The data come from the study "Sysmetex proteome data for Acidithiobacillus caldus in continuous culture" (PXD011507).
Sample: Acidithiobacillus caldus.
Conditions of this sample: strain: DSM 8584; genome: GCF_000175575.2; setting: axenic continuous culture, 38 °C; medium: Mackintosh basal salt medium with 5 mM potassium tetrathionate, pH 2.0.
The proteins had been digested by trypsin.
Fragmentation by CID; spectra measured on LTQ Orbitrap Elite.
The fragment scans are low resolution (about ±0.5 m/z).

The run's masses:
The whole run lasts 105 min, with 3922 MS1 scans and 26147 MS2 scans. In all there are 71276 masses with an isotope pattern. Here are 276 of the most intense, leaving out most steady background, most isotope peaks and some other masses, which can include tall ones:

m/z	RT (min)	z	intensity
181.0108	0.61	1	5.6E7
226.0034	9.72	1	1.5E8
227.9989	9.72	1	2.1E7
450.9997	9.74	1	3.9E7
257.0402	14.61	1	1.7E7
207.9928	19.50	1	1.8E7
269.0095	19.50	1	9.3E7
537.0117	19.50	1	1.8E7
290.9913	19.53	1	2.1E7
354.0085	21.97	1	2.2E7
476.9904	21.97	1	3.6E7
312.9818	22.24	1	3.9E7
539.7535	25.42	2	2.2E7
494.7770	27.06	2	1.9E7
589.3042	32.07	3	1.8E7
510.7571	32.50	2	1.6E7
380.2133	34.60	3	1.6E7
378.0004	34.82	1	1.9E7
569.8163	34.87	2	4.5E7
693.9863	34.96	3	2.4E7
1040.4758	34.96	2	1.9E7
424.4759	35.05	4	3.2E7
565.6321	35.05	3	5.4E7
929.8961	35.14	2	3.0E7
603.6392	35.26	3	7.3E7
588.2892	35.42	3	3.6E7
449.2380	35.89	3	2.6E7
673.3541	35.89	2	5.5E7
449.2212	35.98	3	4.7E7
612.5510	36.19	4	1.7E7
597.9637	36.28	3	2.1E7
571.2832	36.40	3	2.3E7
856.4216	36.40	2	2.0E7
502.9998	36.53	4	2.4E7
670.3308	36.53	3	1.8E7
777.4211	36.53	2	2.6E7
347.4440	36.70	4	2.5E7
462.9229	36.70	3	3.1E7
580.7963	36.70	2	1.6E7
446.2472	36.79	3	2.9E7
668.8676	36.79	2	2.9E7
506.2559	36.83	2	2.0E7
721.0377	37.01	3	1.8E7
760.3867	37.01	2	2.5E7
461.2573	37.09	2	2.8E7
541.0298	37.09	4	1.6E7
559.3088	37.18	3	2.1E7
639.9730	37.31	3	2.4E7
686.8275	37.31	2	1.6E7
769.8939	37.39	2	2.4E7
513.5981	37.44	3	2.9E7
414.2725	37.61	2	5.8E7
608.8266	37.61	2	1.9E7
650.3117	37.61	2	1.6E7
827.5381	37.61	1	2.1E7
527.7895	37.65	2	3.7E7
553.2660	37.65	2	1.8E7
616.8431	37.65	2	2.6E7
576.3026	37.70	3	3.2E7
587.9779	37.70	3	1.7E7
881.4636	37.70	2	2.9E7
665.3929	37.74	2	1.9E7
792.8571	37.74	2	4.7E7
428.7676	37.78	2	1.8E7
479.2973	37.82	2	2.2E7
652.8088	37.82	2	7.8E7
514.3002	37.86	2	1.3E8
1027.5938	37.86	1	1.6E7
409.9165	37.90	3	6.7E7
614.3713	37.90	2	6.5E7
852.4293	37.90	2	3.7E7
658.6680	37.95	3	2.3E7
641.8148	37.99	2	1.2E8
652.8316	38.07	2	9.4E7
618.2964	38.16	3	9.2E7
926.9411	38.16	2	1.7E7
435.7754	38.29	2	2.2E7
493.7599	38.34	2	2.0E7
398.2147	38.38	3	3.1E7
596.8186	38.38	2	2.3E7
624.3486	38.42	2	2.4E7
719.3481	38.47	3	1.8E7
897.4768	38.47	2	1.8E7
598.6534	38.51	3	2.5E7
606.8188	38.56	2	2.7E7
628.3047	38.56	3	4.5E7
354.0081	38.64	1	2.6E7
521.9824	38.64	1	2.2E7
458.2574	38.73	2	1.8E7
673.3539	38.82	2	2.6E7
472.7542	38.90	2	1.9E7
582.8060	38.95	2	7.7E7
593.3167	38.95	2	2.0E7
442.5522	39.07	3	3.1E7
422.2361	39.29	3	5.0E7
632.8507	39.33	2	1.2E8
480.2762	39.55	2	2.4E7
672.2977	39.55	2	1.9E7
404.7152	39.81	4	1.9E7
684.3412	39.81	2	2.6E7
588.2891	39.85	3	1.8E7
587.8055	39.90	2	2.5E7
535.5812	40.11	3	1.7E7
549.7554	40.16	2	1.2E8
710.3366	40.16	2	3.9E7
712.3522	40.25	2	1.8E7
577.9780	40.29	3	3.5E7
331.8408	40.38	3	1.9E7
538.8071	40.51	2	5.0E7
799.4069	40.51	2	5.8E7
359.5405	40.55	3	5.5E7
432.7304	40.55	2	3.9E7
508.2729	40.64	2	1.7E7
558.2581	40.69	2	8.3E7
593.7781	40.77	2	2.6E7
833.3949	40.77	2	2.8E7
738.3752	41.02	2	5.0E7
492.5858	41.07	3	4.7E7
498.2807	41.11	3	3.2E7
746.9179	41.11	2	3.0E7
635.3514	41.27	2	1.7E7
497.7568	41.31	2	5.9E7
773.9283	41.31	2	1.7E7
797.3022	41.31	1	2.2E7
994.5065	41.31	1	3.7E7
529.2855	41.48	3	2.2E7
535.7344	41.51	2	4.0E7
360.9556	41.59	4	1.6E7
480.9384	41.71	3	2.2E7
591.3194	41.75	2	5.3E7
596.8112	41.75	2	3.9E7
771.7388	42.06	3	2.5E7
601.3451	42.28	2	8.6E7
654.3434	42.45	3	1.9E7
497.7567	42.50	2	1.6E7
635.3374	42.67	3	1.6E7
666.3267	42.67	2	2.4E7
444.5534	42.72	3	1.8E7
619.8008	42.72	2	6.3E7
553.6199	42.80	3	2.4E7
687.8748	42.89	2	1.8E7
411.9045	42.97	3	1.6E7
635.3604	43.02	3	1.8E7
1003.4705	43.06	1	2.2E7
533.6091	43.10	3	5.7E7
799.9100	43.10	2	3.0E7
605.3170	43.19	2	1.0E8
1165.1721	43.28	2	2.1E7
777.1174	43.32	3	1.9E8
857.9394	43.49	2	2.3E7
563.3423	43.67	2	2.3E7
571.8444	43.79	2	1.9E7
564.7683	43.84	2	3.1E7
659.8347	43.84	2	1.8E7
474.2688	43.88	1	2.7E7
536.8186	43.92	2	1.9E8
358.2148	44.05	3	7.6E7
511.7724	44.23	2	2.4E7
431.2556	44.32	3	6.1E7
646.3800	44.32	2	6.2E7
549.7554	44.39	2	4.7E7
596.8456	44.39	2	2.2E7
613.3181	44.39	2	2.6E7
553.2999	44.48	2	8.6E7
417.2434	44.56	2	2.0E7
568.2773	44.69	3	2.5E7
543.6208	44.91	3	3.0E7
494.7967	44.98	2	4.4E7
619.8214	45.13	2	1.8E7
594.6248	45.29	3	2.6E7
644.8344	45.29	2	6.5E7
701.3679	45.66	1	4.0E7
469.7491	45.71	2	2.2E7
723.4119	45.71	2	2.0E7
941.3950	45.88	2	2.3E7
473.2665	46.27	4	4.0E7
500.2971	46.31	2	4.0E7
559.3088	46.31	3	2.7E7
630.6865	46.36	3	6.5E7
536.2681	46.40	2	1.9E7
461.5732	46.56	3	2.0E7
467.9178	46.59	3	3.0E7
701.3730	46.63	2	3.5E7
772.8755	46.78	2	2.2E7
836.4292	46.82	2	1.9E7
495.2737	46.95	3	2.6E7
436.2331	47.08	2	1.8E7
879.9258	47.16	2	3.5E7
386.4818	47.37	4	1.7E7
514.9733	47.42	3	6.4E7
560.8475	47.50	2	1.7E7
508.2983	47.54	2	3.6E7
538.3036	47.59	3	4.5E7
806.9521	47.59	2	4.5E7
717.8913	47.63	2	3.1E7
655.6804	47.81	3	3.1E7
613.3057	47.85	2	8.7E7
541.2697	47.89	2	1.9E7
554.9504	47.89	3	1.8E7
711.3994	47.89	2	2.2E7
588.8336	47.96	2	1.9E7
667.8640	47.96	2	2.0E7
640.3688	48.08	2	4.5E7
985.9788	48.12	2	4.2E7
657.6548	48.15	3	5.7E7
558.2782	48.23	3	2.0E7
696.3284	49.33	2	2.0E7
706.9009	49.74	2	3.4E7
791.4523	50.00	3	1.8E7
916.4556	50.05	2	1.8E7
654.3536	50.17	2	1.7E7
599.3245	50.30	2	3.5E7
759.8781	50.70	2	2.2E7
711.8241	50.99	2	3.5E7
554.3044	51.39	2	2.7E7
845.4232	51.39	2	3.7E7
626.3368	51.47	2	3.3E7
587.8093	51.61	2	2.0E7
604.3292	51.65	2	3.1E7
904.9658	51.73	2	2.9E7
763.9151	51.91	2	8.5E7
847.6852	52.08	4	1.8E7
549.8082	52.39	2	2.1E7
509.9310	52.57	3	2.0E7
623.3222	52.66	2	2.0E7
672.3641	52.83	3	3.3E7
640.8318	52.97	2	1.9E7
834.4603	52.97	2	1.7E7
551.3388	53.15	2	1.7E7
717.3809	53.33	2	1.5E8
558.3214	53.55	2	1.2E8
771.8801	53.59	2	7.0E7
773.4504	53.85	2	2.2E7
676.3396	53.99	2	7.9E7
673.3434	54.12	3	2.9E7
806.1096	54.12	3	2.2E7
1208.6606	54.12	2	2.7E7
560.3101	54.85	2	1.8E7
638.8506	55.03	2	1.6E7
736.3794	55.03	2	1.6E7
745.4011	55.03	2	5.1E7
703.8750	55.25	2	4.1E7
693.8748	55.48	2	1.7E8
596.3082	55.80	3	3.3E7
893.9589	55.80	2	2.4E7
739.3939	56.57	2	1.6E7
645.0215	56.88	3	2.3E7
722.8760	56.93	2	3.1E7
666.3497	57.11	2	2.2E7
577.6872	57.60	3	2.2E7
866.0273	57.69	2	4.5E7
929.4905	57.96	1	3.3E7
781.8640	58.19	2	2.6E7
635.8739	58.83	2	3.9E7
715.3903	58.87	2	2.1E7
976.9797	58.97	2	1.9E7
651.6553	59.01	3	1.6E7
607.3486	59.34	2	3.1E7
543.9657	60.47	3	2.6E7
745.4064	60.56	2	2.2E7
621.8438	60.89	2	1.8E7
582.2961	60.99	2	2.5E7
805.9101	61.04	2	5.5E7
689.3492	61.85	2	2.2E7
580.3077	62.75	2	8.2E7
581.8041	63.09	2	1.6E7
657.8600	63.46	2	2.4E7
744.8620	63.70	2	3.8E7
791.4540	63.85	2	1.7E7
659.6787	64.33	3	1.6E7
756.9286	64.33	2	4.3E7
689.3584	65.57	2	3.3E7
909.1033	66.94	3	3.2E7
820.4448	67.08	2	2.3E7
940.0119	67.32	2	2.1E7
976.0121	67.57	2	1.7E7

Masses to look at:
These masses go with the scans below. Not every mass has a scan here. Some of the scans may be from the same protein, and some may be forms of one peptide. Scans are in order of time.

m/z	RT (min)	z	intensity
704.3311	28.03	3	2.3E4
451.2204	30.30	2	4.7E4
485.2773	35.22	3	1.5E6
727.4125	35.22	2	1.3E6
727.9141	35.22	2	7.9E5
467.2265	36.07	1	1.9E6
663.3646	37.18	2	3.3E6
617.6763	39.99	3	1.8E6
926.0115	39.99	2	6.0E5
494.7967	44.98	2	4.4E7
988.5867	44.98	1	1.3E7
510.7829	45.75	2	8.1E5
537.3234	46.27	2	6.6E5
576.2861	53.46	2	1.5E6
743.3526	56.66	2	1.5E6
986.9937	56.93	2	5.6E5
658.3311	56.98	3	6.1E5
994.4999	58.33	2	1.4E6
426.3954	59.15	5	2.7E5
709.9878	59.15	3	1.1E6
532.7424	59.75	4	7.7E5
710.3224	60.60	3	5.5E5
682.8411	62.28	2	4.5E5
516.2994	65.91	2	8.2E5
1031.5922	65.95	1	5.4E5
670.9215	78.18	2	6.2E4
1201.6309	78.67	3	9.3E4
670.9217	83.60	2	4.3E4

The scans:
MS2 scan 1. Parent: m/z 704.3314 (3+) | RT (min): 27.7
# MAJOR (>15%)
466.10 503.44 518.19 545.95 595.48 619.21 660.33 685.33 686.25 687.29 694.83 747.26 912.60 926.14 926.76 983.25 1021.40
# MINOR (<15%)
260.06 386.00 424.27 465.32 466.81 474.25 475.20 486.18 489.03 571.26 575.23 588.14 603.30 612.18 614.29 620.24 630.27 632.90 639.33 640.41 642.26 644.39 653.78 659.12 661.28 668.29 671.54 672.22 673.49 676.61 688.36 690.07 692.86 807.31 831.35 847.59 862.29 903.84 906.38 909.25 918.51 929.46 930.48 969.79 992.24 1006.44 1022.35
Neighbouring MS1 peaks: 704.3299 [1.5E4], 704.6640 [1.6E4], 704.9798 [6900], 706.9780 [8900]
Fragment annotation: 847.59 y7 | 424.27 y7++ | 545.95 y9++ | 603.30 y10++ | 747.26 y13++ | 912.60 y16++ | 619.21 b5 | 807.31 b7 | 906.38 b8 | 1021.40 b9 | 632.90 b11++ | 575.23 b15+++ | 926.76 b16++ | 983.25 b17++ | 614.29 y5-H2O | 486.18 b4-H2O | 260.06 y2 or a2 | 620.24 b5 M+1 | 1022.35 b9 M+1
Match: MRESDSTVDNESQRSELK
Confidence: 99%
Runners-up: -
From: RNA polymerase sigma factor RpoD (rpoD, A0A1E7YWU9)

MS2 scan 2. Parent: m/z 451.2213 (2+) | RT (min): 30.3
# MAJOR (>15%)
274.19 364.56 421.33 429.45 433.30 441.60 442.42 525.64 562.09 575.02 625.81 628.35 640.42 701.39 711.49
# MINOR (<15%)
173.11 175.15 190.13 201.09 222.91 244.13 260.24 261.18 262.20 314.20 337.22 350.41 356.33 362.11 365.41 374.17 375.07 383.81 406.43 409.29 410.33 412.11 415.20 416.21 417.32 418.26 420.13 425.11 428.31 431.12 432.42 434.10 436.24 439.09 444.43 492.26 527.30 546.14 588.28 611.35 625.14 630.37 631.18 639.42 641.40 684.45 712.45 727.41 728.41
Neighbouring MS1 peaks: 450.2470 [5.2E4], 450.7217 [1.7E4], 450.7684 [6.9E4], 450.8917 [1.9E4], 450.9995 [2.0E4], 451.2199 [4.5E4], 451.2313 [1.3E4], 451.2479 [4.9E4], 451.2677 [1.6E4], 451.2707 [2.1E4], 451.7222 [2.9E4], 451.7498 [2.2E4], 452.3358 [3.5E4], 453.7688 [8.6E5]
Fragment annotation: 425.11 y3 | 588.28 y4 | 701.39 y5 | 201.09 b2 | 314.20 b3 | 640.42 b5 | 244.13 y2-H2O | 173.11 a2 | 442.42 parent-H2O++ | 641.40 b5 M+1
Match: AELYYDK
Confidence: 80%
Runners-up: -
From: Glycine cleavage system protein H (BAE27_03040, A0A1E7YPW9), if the peptide is right

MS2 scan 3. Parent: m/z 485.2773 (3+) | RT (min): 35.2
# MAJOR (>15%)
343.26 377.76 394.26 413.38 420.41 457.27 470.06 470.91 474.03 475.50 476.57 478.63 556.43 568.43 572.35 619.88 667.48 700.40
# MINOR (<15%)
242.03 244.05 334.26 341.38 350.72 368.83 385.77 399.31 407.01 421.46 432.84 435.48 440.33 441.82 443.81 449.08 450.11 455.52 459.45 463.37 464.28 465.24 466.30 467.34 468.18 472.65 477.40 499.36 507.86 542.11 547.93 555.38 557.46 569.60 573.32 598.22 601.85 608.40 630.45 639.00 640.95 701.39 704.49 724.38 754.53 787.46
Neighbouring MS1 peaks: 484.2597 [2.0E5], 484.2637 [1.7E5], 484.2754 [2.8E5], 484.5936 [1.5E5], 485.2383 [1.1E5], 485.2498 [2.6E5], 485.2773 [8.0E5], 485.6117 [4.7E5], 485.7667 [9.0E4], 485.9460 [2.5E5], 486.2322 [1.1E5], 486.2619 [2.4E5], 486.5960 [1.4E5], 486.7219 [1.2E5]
Fragment annotation: 343.26 y3 | 457.27 y4 | 572.35 y5 | 700.40 y6 | 350.72 y6++ | 787.46 y7 | 394.26 y7++ | 443.81 y8++ | 507.86 y9++ | 341.38 b3 | 440.33 b4 | 568.43 b5 | 667.48 b6 | 334.26 b6++ | 754.53 b7 | 377.76 b7++ | 441.82 b8++ | 556.43 b10++ | 432.84 b8-H2O++ | 569.60 b5 M+1 | 573.32 y5 M+1 | 701.39 y6 M+1
Match: KLVVQVSQDNPAR
Confidence: 99%
Runners-up: -
From: Uncharacterized protein (BAE27_10560, A0A1E7YLE7)

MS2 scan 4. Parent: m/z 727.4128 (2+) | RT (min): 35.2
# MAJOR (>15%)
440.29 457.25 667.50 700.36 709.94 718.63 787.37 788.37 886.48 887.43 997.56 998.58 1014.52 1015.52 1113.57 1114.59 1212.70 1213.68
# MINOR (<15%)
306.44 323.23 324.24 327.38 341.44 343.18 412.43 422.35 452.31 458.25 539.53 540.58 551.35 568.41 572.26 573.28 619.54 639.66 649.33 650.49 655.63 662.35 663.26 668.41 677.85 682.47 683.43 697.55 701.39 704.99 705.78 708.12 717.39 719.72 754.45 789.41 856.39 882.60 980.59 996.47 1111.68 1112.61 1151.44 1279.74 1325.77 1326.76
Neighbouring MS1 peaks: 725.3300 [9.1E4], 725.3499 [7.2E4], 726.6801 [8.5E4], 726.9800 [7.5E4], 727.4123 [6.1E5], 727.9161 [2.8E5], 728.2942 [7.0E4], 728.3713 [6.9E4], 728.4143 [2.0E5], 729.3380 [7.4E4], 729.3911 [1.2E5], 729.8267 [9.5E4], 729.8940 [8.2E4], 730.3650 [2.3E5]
The same neutral mass as scan 3, in a different charge state and at about the same time. The peaks in common include that scan's b5, b6, b7, y3, y4, y5, y6 and y7.
Fragment annotation: 343.18 y3 | 457.25 y4 | 572.26 y5 | 700.36 y6 | 787.37 y7 | 886.48 y8 | 1014.52 y9 | 1113.57 y10 | 1212.70 y11 | 1325.77 y12 | 568.41 b5 | 667.50 b6 | 754.45 b7 | 882.60 b8 | 997.56 b9 | 1111.68 b10 | 1279.74 b12 | 682.47 y6-H2O | 996.47 y9-H2O | 323.23 b3-H2O | 422.35 b4-H2O | 551.35 b5-NH3 | 980.59 b9-NH3 | 412.43 a4 | 440.29 b4 or y4-NH3 | 718.63 parent-H2O++ | 458.25 y4 M+1 | 573.28 y5 M+1 | 668.41 b6 M+1 | 701.39 y6 M+1 | 788.37 y7 M+1 | 887.43 y8 M+1 | 998.58 b9 M+1 | 1015.52 y9 M+1 | 1112.61 b10 M+1 | 1114.59 y10 M+1 | 1213.68 y11 M+1 | 1326.76 y12 M+1
Match: KLVVQVSQDNPAR
Confidence: 99%
Runners-up: -
From: Uncharacterized protein (BAE27_10560, A0A1E7YLE7)

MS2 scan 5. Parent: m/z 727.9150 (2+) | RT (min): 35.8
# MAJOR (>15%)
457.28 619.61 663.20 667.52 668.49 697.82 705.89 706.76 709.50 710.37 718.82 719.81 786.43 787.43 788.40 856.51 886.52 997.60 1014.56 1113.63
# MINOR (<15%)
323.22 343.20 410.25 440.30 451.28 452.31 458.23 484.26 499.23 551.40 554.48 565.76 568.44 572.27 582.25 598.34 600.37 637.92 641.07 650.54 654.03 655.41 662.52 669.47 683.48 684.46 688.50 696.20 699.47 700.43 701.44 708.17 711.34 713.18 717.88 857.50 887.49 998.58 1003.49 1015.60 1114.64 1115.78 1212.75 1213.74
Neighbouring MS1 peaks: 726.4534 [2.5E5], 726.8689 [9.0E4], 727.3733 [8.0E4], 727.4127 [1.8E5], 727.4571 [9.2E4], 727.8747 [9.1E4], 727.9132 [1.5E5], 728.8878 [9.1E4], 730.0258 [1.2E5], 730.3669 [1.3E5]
Fragment annotation: 343.20 y3 | 457.28 y4 | 572.27 y5 | 700.43 y6 | 787.43 y7 | 886.52 y8 | 1014.56 y9 | 1113.63 y10 | 1212.75 y11 | 663.20 y12++ | 568.44 b5 | 667.52 b6 | 997.60 b9 | 323.22 b3-H2O | 551.40 b5-NH3 | 650.54 b6-NH3 | 440.30 b4 or y4-NH3 | 718.82 parent-H2O++ | 458.23 y4 M+1 | 788.40 y7 M+1 | 887.49 y8 M+1 | 998.58 b9 M+1 | 1015.60 y9 M+1 | 1114.64 y10 M+1 | 1213.74 y11 M+1
Match: KLVVQVSQDNPAR as its M+1 isotope
Confidence: 99%
Runners-up: -
From: Uncharacterized protein (BAE27_10560, A0A1E7YLE7)

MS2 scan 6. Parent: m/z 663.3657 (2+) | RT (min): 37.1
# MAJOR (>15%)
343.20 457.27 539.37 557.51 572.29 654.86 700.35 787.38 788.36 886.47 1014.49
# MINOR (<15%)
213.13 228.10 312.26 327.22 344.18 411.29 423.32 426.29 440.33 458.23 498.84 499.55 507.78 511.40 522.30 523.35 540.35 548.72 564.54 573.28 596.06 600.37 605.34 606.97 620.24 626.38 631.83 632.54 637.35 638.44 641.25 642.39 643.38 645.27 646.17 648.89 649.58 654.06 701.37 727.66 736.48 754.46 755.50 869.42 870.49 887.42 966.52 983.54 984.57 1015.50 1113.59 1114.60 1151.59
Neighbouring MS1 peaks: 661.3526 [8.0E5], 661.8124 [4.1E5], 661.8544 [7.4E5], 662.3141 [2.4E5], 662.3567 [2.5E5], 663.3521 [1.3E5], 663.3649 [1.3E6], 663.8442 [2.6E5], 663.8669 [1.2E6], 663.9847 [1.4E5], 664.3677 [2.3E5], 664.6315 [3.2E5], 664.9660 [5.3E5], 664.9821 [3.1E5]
Against scan 3, the neutral mass is about 128.09 Da lighter. The peaks in common include that scan's y3, y4, y5, y6, y7 and y9++. Moved by the same mass: that scan's b3 to 213.13 (b2 here), b4 to 312.26 (b3 here), b5 to 440.33 (b4 here), b6 to 539.37 (b5 here), b7 to 626.38 (b6 here).
Fragment annotation: 343.20 y3 | 457.27 y4 | 572.29 y5 | 700.35 y6 | 787.38 y7 | 886.47 y8 | 1014.49 y9 | 507.78 y9++ | 1113.59 y10 | 557.51 y10++ | 606.97 y11++ | 213.13 b2 | 312.26 b3 | 440.33 b4 | 539.37 b5 | 626.38 b6 | 754.46 b7 | 983.54 b9 | 1151.59 b11 | 228.10 y2-H2O | 423.32 b4-NH3 | 522.30 b5-NH3 | 736.48 b7-H2O | 966.52 b9-NH3 | 511.40 a5 | 869.42 b8 or y8-NH3 | 458.23 y4 M+1 | 523.35 b5-NH3 M+1 | 540.35 b5 M+1 | 573.28 y5 M+1 | 701.37 y6 M+1 | 755.50 b7 M+1 | 788.36 y7 M+1 | 887.42 y8 M+1 | 984.57 b9 M+1 | 1015.50 y9 M+1 | 1114.60 y10 M+1
Match: LVVQVSQDNPAR
Confidence: 99%
Runners-up: -
From: Uncharacterized protein (BAE27_10560, A0A1E7YLE7)

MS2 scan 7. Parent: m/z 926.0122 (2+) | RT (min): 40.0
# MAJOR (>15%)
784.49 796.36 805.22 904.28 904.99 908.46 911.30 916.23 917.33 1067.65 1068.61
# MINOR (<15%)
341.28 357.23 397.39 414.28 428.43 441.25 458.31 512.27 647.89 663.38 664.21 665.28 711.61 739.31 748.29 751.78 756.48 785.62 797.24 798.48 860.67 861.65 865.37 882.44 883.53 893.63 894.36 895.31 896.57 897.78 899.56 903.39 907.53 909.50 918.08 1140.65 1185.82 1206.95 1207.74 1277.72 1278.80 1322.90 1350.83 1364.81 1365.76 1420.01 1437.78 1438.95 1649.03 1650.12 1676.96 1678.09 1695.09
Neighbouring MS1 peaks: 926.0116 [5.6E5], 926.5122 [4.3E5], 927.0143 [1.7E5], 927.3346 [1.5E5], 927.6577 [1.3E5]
Fragment annotation: 414.28 y4 | 711.61 y7 | 798.48 y8 | 899.56 y9 | 1067.65 y11 | 647.89 y13++ | 805.22 y16++ | 357.23 b3 | 784.49 b7 | 1140.65 b11 | 1350.83 b13 | 1437.78 b14 | 1676.96 b17 | 882.44 y9-NH3 | 1277.72 y13-NH3 | 1364.81 y14-NH3 | 756.48 a7 | 1649.03 a17 | 917.33 parent-H2O++ | 785.62 b7 M+1 | 1068.61 y11 M+1 | 1365.76 y14-NH3 M+1 | 1438.95 b14 M+1 | 1678.09 b17 M+1
Match: LENLSARPATSPLSPAAR
Confidence: 99%
Runners-up: -
From: beta-N-acetylhexosaminidase (BAE30_05040, A0A1E7YXX9)

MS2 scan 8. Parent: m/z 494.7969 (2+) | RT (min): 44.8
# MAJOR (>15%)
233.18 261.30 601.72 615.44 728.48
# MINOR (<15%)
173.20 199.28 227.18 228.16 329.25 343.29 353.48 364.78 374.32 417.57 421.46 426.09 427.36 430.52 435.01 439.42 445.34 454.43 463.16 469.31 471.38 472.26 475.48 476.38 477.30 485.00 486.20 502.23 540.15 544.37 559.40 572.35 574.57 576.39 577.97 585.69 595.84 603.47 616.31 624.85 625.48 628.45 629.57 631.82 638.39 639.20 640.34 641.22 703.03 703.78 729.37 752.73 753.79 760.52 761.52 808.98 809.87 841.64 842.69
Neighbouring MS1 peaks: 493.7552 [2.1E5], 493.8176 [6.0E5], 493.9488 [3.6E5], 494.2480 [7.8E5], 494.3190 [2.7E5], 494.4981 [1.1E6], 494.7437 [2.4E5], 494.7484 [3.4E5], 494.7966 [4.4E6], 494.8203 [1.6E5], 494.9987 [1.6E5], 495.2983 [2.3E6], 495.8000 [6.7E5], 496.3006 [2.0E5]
Fragment annotation: 343.29 y3 | 544.37 y5 | 615.44 y6 | 728.48 y7 | 364.78 y7++ | 841.64 y8 | 421.46 y8++ | 261.30 b2 | 374.32 b3 | 445.34 b4 | 559.40 b5 | 427.36 b4-H2O | 628.45 b6-H2O | 233.18 a2 | 486.20 parent-H2O++ | 616.31 y6 M+1 | 629.57 b6-H2O M+1 | 729.37 y7 M+1
Match: FLLANSPVK
Confidence: 99%
Runners-up: -
From: Uncharacterized protein (BAE27_10560, A0A1E7YLE7)

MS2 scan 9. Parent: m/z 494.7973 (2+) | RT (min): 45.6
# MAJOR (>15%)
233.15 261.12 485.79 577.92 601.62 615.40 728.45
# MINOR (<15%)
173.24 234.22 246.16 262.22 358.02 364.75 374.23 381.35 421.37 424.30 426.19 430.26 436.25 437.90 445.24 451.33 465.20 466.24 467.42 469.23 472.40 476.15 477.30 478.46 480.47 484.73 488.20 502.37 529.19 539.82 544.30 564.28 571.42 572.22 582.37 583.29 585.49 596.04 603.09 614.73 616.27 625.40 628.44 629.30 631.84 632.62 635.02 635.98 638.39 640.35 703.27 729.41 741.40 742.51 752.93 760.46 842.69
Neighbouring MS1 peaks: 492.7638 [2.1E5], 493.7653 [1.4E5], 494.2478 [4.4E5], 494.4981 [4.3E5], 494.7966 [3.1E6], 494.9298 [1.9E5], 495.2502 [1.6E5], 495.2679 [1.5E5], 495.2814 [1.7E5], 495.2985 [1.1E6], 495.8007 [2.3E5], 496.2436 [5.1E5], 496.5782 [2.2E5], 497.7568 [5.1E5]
The same precursor as scan 8. Recurring here: scan 8's b2, b3, b4, y5, y6 and y7.
Fragment annotation: 246.16 y2 | 430.26 y4 | 544.30 y5 | 615.40 y6 | 728.45 y7 | 261.12 b2 | 374.23 b3 | 445.24 b4 | 233.15 a2 | 485.79 parent-H2O++ | 616.27 y6 M+1 | 729.41 y7 M+1
Match: FLLANSPVK
Confidence: 99%
Runners-up: -
From: Uncharacterized protein (BAE27_10560, A0A1E7YLE7)

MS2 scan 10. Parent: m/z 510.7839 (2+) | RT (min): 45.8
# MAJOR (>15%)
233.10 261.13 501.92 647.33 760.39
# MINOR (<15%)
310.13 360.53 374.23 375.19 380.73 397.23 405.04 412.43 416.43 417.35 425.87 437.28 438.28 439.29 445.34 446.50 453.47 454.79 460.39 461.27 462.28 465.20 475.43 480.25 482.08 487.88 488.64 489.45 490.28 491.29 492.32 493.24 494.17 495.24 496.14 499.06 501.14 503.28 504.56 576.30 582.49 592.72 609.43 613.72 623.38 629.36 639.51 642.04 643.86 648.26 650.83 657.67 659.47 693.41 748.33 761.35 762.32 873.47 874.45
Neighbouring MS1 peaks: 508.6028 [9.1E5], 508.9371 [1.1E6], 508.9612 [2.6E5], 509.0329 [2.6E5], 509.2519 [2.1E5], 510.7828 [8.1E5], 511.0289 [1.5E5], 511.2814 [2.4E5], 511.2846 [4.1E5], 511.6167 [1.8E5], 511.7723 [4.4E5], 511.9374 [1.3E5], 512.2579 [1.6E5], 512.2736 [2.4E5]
Fragment annotation: 375.19 y3 | 462.28 y4 | 576.30 y5 | 647.33 y6 | 760.39 y7 | 873.47 y8 | 261.13 b2 | 374.23 b3 | 445.34 b4 | 874.45 b8 | 233.10 a2 | 501.92 parent-H2O++ | 648.26 y6 M+1 | 761.35 y7 M+1
Match: FLLANSPMK
Confidence: 99%
Runners-up: -
From: a variant or close relative of Uncharacterized protein (BAE27_10560, A0A1E7YLE7)

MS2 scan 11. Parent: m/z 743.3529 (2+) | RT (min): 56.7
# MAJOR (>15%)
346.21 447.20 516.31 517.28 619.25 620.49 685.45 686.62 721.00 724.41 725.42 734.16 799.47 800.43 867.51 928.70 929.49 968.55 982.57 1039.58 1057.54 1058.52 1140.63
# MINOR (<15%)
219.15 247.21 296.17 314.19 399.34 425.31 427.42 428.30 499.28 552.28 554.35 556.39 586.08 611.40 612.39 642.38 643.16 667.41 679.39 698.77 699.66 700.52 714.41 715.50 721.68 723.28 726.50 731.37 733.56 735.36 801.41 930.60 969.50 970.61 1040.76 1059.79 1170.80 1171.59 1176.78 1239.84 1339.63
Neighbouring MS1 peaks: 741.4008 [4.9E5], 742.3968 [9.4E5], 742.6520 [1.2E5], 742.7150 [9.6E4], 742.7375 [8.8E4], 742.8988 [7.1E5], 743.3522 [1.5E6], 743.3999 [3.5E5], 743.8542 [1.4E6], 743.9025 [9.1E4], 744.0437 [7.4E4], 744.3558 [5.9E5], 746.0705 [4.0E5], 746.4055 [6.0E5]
Fragment annotation: 552.28 y4 | 867.51 y7 | 982.57 y8 | 1039.58 y9 | 1140.63 y10 | 620.49 y11++ | 247.21 b2 | 346.21 b3 | 447.20 b4 | 619.25 b6 | 1339.63 b12 | 425.31 y7-H2O++ | 611.40 y11-H2O++ | 219.15 a2 | 734.16 parent-H2O++ | 1040.76 y9 M+1
Match: DMVTGDPAFELYK
Confidence: 99%
Runners-up: -
From: Glycine cleavage system protein H (BAE27_03040, A0A1E7YPW9)

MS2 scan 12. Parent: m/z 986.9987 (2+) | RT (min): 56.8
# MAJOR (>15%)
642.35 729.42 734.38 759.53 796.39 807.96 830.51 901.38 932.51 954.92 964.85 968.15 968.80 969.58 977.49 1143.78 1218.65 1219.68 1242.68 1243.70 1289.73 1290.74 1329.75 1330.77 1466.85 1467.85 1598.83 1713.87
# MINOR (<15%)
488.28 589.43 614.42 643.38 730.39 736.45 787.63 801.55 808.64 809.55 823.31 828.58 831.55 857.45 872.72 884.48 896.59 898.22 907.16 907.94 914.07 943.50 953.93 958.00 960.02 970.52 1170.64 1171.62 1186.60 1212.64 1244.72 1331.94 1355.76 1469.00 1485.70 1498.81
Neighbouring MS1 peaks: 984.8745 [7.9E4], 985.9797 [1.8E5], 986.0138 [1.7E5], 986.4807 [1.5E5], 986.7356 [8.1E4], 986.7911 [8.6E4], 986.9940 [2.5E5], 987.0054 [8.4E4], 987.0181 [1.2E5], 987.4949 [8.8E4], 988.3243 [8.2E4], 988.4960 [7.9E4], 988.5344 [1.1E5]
Fragment annotation: 488.28 y4 | 787.63 y6 | 1143.78 y9 | 807.96 y14++ | 830.51 b9 | 901.38 b10 | 1186.60 b12 | 1485.70 b14 | 1598.83 b15 | 1713.87 b16 | 884.48 b10-NH3 | 1355.76 b13-NH3 | 1467.85 b14-H2O | 977.49 parent-H2O++ | 831.55 b9 M+1 | 1469.00 b14-H2O M+1
Match: TAADGGNQDAREWLLDLK
Confidence: 90%
Runners-up: -
From: Uncharacterized protein (BAE30_04255, A0A1E7YYT7)

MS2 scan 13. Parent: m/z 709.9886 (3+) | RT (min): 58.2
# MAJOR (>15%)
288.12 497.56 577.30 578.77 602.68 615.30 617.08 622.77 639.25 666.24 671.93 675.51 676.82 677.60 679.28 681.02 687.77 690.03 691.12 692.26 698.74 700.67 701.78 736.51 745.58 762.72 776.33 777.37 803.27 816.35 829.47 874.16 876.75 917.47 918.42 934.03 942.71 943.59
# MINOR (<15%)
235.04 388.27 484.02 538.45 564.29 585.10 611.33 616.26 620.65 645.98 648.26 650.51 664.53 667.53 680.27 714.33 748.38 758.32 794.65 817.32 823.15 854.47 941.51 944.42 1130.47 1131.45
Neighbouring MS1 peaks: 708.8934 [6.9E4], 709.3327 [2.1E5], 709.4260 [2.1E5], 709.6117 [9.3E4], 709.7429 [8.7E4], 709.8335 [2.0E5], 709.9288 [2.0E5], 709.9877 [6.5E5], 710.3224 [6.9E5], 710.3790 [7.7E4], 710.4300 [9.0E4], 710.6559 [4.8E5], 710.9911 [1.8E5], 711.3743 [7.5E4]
Fragment annotation: 577.30 y5 | 714.33 y6 | 829.47 y7 | 484.02 y8++ | 676.82 y12++ | 745.58 y13++ | 497.56 y13+++ | 803.27 y14++ | 876.75 y15++ | 622.77 y16+++ | 671.93 y17+++ | 639.25 b5 | 650.51 b11++ | 758.32 b6-H2O | 235.04 a2 | 776.33 b6 or b13++
Match: DFNFDHPAFAHDHPFASR
Confidence: 99%
Runners-up: -
From: Uncharacterized protein (BAE27_10560, A0A1E7YLE7)

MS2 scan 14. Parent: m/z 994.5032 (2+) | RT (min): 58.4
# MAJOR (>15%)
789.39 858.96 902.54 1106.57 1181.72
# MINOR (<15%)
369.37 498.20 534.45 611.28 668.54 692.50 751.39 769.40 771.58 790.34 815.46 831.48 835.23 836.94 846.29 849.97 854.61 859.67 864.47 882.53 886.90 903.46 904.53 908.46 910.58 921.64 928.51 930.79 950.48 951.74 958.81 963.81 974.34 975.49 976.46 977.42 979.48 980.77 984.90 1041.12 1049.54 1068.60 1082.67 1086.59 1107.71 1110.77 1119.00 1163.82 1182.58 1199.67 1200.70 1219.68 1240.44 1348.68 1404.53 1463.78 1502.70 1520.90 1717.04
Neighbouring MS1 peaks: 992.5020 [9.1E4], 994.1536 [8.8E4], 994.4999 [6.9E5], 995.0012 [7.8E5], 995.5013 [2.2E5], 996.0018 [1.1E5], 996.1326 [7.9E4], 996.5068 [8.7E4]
Fragment annotation: 692.50 y6 | 789.39 y7 | 902.54 y8 | 1049.54 y9 | 1106.57 y10 | 1219.68 y11 | 1348.68 y12 | 1463.78 y13 | 1520.90 y14 | 858.96 y16++ | 908.46 y17++ | 369.37 b4 | 769.40 b8 | 882.53 b9 | 1086.59 b11 | 1199.67 b12 | 849.97 y16-H2O++ | 751.39 b8-H2O | 864.47 b9-H2O | 921.64 b10-H2O | 1068.60 b11-H2O | 1181.72 b12-H2O | 790.34 y7 M+1 | 903.46 y8 M+1 | 1107.71 y10 M+1 | 1182.58 b12-H2O M+1 | 1200.70 b12 M+1
Match: ATVPVGDEIGFLPGTEEEK
Confidence: 99%
Runners-up: -
From: Phosphate starvation-inducible protein PhoH (BAE27_13720, A0A1E7YXG2)

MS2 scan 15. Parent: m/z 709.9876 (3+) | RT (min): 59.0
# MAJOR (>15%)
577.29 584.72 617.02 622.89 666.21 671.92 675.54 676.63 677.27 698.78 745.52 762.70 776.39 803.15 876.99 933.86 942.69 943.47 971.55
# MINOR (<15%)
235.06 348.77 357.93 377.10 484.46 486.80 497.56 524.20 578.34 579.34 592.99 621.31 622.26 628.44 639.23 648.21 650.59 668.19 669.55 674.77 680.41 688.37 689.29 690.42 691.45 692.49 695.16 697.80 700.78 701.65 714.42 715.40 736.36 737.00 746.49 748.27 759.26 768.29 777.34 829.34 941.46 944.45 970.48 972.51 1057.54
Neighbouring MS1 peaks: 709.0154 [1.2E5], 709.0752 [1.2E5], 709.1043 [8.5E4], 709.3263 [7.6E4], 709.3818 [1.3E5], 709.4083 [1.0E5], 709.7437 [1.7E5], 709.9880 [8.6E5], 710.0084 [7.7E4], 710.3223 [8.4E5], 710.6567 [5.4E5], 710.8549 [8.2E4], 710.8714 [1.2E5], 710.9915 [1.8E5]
The same precursor as scan 13. The peaks in common include that scan's y5, y6, y7, y12++, y13++, y13+++, y14++ and y17+++.
Fragment annotation: 577.29 y5 | 714.42 y6 | 357.93 y6++ | 829.34 y7 | 592.99 y10++ | 628.44 y11++ | 677.27 y12++ | 745.52 y13++ | 497.56 y13+++ | 803.15 y14++ | 671.92 y17+++ | 377.10 b3 | 524.20 b4 | 639.23 b5 | 650.59 b11++ | 736.36 y13-H2O++ | 621.31 b5-H2O | 759.26 b6-NH3 | 698.78 b12-H2O++ | 235.06 a2 | 748.27 a6 | 622.89 y16+++ or b16+++ | 776.39 b6 or b13++ | 933.86 b16++ or y16++ | 578.34 y5 M+1 | 715.40 y6 M+1
Match: DFNFDHPAFAHDHPFASR
Confidence: 99%
Runners-up: -
From: Uncharacterized protein (BAE27_10560, A0A1E7YLE7)

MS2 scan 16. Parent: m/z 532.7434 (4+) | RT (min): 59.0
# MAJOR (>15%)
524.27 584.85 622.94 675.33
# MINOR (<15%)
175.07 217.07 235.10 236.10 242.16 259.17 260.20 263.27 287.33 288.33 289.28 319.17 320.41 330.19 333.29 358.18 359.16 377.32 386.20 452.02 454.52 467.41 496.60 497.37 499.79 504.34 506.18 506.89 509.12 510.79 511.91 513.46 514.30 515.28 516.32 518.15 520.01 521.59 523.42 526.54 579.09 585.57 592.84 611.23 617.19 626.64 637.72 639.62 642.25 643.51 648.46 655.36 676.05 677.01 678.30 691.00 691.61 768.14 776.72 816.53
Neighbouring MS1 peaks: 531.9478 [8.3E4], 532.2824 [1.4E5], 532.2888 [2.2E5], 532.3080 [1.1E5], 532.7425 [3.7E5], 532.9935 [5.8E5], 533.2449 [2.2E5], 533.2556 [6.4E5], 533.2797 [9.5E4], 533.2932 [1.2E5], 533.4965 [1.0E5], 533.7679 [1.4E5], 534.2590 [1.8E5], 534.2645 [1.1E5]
Fragment annotation: 289.28 y5++ | 677.01 y12++ | 584.85 y15+++ | 622.94 y16+++ | 263.27 b2 | 524.27 b4 | 235.10 a2
Match: DFNFDHPAFAHDHPFASR
Confidence: 99%
Runners-up: -
From: Uncharacterized protein (BAE27_10560, A0A1E7YLE7)

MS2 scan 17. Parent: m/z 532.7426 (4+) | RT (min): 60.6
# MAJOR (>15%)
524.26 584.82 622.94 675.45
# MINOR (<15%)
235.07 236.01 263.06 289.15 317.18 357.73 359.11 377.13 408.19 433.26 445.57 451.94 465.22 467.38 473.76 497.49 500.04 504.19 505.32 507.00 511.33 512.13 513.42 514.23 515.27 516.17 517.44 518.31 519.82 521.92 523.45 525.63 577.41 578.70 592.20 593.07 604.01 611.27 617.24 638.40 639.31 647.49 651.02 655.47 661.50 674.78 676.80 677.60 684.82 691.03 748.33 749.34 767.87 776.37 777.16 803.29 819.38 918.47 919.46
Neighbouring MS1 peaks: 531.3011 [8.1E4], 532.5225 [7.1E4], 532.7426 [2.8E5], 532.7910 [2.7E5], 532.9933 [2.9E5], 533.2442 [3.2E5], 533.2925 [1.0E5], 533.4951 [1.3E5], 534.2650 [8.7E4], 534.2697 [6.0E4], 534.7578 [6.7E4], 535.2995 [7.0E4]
The same precursor as scan 16, but 2 min later. Shared peaks include that scan's b2, b4, y5++, y12++ and y15+++.
Fragment annotation: 289.15 y5++ | 676.80 y12++ | 584.82 y15+++ | 263.06 b2 | 524.26 b4 | 235.07 a2 | 622.94 y16+++ or b16+++
Match: DFNFDHPAFAHDHPFASR
Confidence: 99%
Runners-up: -
From: Uncharacterized protein (BAE27_10560, A0A1E7YLE7)

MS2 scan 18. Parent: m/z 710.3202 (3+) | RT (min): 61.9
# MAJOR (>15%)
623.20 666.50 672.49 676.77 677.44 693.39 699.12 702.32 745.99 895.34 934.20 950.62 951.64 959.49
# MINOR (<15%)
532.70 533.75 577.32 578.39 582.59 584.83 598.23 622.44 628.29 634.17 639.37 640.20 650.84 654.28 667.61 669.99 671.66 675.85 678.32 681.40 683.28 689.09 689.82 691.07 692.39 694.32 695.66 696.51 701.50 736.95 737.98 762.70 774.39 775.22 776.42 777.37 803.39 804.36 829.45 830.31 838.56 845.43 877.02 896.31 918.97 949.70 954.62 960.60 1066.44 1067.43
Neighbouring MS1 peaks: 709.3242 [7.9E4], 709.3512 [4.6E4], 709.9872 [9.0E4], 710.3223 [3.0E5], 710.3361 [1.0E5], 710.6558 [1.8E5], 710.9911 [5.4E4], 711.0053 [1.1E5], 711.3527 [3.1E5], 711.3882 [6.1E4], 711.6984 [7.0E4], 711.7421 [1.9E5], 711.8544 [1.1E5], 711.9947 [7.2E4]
Fragment annotation: no assignments
Match: no reliable match

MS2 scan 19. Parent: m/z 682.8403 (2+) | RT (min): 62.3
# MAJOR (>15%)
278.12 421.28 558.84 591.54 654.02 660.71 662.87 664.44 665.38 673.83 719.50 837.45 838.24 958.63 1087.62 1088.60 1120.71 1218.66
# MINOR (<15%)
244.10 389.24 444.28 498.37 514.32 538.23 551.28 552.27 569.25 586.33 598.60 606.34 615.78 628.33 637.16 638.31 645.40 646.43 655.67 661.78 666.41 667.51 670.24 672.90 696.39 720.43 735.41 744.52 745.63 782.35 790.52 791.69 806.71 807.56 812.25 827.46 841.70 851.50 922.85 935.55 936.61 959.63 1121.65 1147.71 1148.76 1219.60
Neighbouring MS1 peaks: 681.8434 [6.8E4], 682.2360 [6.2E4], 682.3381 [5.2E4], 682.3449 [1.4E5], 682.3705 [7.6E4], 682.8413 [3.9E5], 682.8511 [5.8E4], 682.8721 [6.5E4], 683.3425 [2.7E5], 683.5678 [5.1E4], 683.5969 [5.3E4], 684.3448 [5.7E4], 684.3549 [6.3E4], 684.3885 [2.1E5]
Fragment annotation: 278.12 y2 | 538.23 y4 | 841.70 y6 | 421.28 y6++ | 514.32 y8++ | 827.46 b7 | 958.63 b8 | 1087.62 b9 | 1218.66 b10 | 389.24 y3-H2O | 673.83 parent-H2O++ | 959.63 b8 M+1 | 1088.60 b9 M+1 | 1219.60 b10 M+1
Match: [Gln->pyro-Glu]-QLLADRFMEMK
Confidence: 98%
Runners-up: -
From: RNA polymerase sigma factor RpoD (rpoD, A0A1E7YWU9)

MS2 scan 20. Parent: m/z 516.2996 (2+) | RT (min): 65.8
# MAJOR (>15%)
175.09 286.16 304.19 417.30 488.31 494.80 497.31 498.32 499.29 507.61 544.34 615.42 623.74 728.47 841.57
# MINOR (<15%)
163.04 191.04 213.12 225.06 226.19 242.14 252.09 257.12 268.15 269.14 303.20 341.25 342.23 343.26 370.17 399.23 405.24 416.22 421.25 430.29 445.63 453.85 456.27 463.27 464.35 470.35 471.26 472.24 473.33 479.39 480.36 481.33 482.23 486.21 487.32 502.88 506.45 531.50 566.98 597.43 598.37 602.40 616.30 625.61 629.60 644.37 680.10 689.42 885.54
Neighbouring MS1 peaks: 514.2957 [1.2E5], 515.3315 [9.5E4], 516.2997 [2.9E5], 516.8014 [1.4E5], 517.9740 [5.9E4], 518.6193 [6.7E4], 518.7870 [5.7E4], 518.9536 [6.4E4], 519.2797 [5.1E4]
Relative to scan 9, this peptide measures about 43.00 Da heavier. Shared peaks include scan 9's y4, y5, y6 and y7. Moved by the same mass: that scan's b2 to 304.19, b3 to 417.30, b4 to 488.31.
Fragment annotation: 343.26 y3 | 430.29 y4 | 544.34 y5 | 615.42 y6 | 728.47 y7 | 841.57 y8 | 421.25 y8++ | 191.04 b1 | 304.19 b2 | 417.30 b3 | 488.31 b4 | 602.40 b5 | 689.42 b6 | 885.54 b8 | 597.43 y6-H2O | 598.37 y6-NH3 | 286.16 b2-H2O | 399.23 b3-H2O | 470.35 b4-H2O | 163.04 a1 | 507.61 parent-H2O++ | 616.30 y6 M+1
Match: [Carbamyl]-FLLANSPVK
Confidence: 85%
Runners-up: -
From: Uncharacterized protein (BAE27_10560, A0A1E7YLE7)

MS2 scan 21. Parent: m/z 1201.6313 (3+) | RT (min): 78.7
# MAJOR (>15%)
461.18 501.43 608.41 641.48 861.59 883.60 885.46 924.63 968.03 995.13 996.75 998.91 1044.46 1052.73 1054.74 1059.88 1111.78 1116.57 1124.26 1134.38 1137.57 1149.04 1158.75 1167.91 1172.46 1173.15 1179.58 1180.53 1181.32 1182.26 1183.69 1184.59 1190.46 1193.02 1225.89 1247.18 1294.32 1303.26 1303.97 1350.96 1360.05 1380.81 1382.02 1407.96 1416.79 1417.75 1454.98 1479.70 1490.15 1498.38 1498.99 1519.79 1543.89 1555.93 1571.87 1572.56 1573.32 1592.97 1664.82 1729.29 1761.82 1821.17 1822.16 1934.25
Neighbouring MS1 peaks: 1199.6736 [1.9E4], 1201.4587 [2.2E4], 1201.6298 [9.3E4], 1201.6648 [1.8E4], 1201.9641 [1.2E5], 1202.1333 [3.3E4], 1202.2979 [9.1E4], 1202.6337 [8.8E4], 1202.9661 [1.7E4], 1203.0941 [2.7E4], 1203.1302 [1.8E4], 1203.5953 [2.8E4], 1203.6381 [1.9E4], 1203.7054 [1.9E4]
Fragment annotation: 461.18 y4 | 608.41 y5 | 885.46 y7 | 1111.78 y9 | 1225.89 y10 | 1454.98 y12 | 1555.93 y13 | 1149.04 y19++ | 861.59 b15++ | 1821.17 b16 | 1934.25 b17 | 968.03 b17++ | 1303.26 b23++ | 1360.05 b24++ | 1416.79 b25++ | 1498.38 b26++ | 1571.87 b27++ | 1664.82 b29++ | 1729.29 b30++ | 1294.32 b23-H2O++ | 1350.96 b24-H2O++ | 1407.96 b25-H2O++ | 1052.73 a10
Match: LVVQVSQDNPARWDLVLNTTQNILNYFGQEK
Confidence: 99%
Runners-up: -
From: Uncharacterized protein (BAE27_10560, A0A1E7YLE7)

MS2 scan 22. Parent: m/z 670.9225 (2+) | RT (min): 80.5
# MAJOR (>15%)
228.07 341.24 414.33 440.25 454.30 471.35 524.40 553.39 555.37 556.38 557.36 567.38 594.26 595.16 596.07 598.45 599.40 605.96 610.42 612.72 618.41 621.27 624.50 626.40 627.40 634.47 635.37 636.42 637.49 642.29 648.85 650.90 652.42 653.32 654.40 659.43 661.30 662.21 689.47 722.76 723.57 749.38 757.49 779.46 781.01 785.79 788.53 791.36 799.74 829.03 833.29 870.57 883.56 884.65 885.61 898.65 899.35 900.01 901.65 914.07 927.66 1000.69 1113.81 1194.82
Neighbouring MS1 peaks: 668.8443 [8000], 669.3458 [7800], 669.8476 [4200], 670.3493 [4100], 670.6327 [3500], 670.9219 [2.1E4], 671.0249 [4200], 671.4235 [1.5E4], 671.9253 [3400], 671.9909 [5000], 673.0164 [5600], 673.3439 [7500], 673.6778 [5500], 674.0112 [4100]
Fragment annotation: 414.33 y4 | 471.35 y5 | 618.41 y6 | 689.47 y7 | 788.53 y8 | 901.65 y9 | 1000.69 y10 | 1113.81 y11 | 557.36 y11++ | 228.07 b2 | 341.24 b3 | 440.25 b4 | 553.39 b5 | 652.42 b6 | 723.57 b7 | 870.57 b8 | 927.66 b9 | 1194.82 b12 | 454.30 y5-NH3 | 883.56 y9-H2O | 634.47 b6-H2O | 635.37 b6-NH3 | 624.50 a6 | 662.21 parent-H2O++
Match: VQIVIVAFGPGLK
Confidence: 99%
Runners-up: -
From: Uncharacterized protein (BAE27_10560, A0A1E7YLE7)

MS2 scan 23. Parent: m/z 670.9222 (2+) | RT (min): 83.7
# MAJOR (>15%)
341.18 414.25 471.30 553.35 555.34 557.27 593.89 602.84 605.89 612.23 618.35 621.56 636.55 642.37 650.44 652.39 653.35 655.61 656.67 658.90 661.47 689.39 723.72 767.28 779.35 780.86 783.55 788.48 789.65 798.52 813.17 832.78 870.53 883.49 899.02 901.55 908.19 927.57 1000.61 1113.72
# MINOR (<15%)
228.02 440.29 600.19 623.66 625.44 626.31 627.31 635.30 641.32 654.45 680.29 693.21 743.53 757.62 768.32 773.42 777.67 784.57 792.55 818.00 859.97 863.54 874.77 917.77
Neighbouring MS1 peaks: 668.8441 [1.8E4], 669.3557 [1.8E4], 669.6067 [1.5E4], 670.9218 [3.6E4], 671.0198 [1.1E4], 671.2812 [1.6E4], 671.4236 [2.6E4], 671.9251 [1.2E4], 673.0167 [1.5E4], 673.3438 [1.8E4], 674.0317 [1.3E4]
The same precursor as scan 22, but 3 min later. Shared peaks include scan 22's y4, y5, y6, y7, y8, y9, y10 and y11.
Fragment annotation: 414.25 y4 | 471.30 y5 | 618.35 y6 | 689.39 y7 | 788.48 y8 | 901.55 y9 | 1000.61 y10 | 1113.72 y11 | 621.56 y12++ | 228.02 b2 | 341.18 b3 | 440.29 b4 | 553.35 b5 | 652.39 b6 | 870.53 b8 | 927.57 b9 | 661.47 parent-H2O++ | 789.65 y8 M+1
Match: VQIVIVAFGPGLK
Confidence: 99%
Runners-up: -
From: Uncharacterized protein (BAE27_10560, A0A1E7YLE7)

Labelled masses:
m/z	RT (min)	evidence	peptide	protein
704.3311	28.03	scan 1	MRESDSTVDNESQRSELK	rpoD
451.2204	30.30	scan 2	AELYYDK (uncertain)	Glycine cleavage system protein H (A0A1E7YPW9), if the peptide is right
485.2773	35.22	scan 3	KLVVQVSQDNPAR	Uncharacterized protein (A0A1E7YLE7)
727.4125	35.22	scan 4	KLVVQVSQDNPAR	Uncharacterized protein (A0A1E7YLE7)
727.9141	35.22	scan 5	KLVVQVSQDNPAR as its M+1 isotope	Uncharacterized protein (A0A1E7YLE7)
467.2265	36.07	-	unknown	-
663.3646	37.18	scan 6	LVVQVSQDNPAR	Uncharacterized protein (A0A1E7YLE7)
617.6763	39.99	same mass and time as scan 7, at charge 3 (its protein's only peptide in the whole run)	LENLSARPATSPLSPAAR	beta-N-acetylhexosaminidase (A0A1E7YXX9) (rests on one peptide)
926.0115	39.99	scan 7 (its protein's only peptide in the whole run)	LENLSARPATSPLSPAAR	beta-N-acetylhexosaminidase (A0A1E7YXX9) (rests on one peptide)
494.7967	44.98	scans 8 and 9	FLLANSPVK	Uncharacterized protein (A0A1E7YLE7)
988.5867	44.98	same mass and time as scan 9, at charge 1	FLLANSPVK	Uncharacterized protein (A0A1E7YLE7)
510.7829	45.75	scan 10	FLLANSPMK	a variant or close relative of Uncharacterized protein (A0A1E7YLE7)
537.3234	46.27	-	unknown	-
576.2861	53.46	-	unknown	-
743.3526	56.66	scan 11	DMVTGDPAFELYK	Glycine cleavage system protein H (A0A1E7YPW9)
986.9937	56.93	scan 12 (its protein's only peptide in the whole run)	TAADGGNQDAREWLLDLK	Uncharacterized protein (A0A1E7YYT7) (rests on one peptide)
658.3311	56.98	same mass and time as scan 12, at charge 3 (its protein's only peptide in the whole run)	TAADGGNQDAREWLLDLK	Uncharacterized protein (A0A1E7YYT7) (rests on one peptide)
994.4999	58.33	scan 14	ATVPVGDEIGFLPGTEEEK	Phosphate starvation-inducible protein PhoH (A0A1E7YXG2)
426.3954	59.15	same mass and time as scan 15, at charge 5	DFNFDHPAFAHDHPFASR	Uncharacterized protein (A0A1E7YLE7)
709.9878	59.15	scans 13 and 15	DFNFDHPAFAHDHPFASR	Uncharacterized protein (A0A1E7YLE7)
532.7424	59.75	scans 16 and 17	DFNFDHPAFAHDHPFASR	Uncharacterized protein (A0A1E7YLE7)
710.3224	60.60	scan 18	unknown	-
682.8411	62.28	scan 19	[Gln->pyro-Glu]-QLLADRFMEMK	rpoD
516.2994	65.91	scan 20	[Carbamyl]-FLLANSPVK	Uncharacterized protein (A0A1E7YLE7)
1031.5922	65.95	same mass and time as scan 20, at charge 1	[Carbamyl]-FLLANSPVK	Uncharacterized protein (A0A1E7YLE7)
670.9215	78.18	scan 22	VQIVIVAFGPGLK	Uncharacterized protein (A0A1E7YLE7)
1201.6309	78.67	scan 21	LVVQVSQDNPARWDLVLNTTQNILNYFGQEK	Uncharacterized protein (A0A1E7YLE7)
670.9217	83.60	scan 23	VQIVIVAFGPGLK	Uncharacterized protein (A0A1E7YLE7)

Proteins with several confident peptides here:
- Scans 1 and 19: 2 peptides of RNA polymerase sigma factor RpoD (rpoD, A0A1E7YWU9). These scans cover residues 1-18 and 262-272 of its 632 residues.
- Scans 3, 4, 5, 6, 8, 9, 10, 13, 15, 16, 17, 20, 21, 22 and 23: 7 peptides of Uncharacterized protein (BAE27_10560, A0A1E7YLE7) or of its close relatives.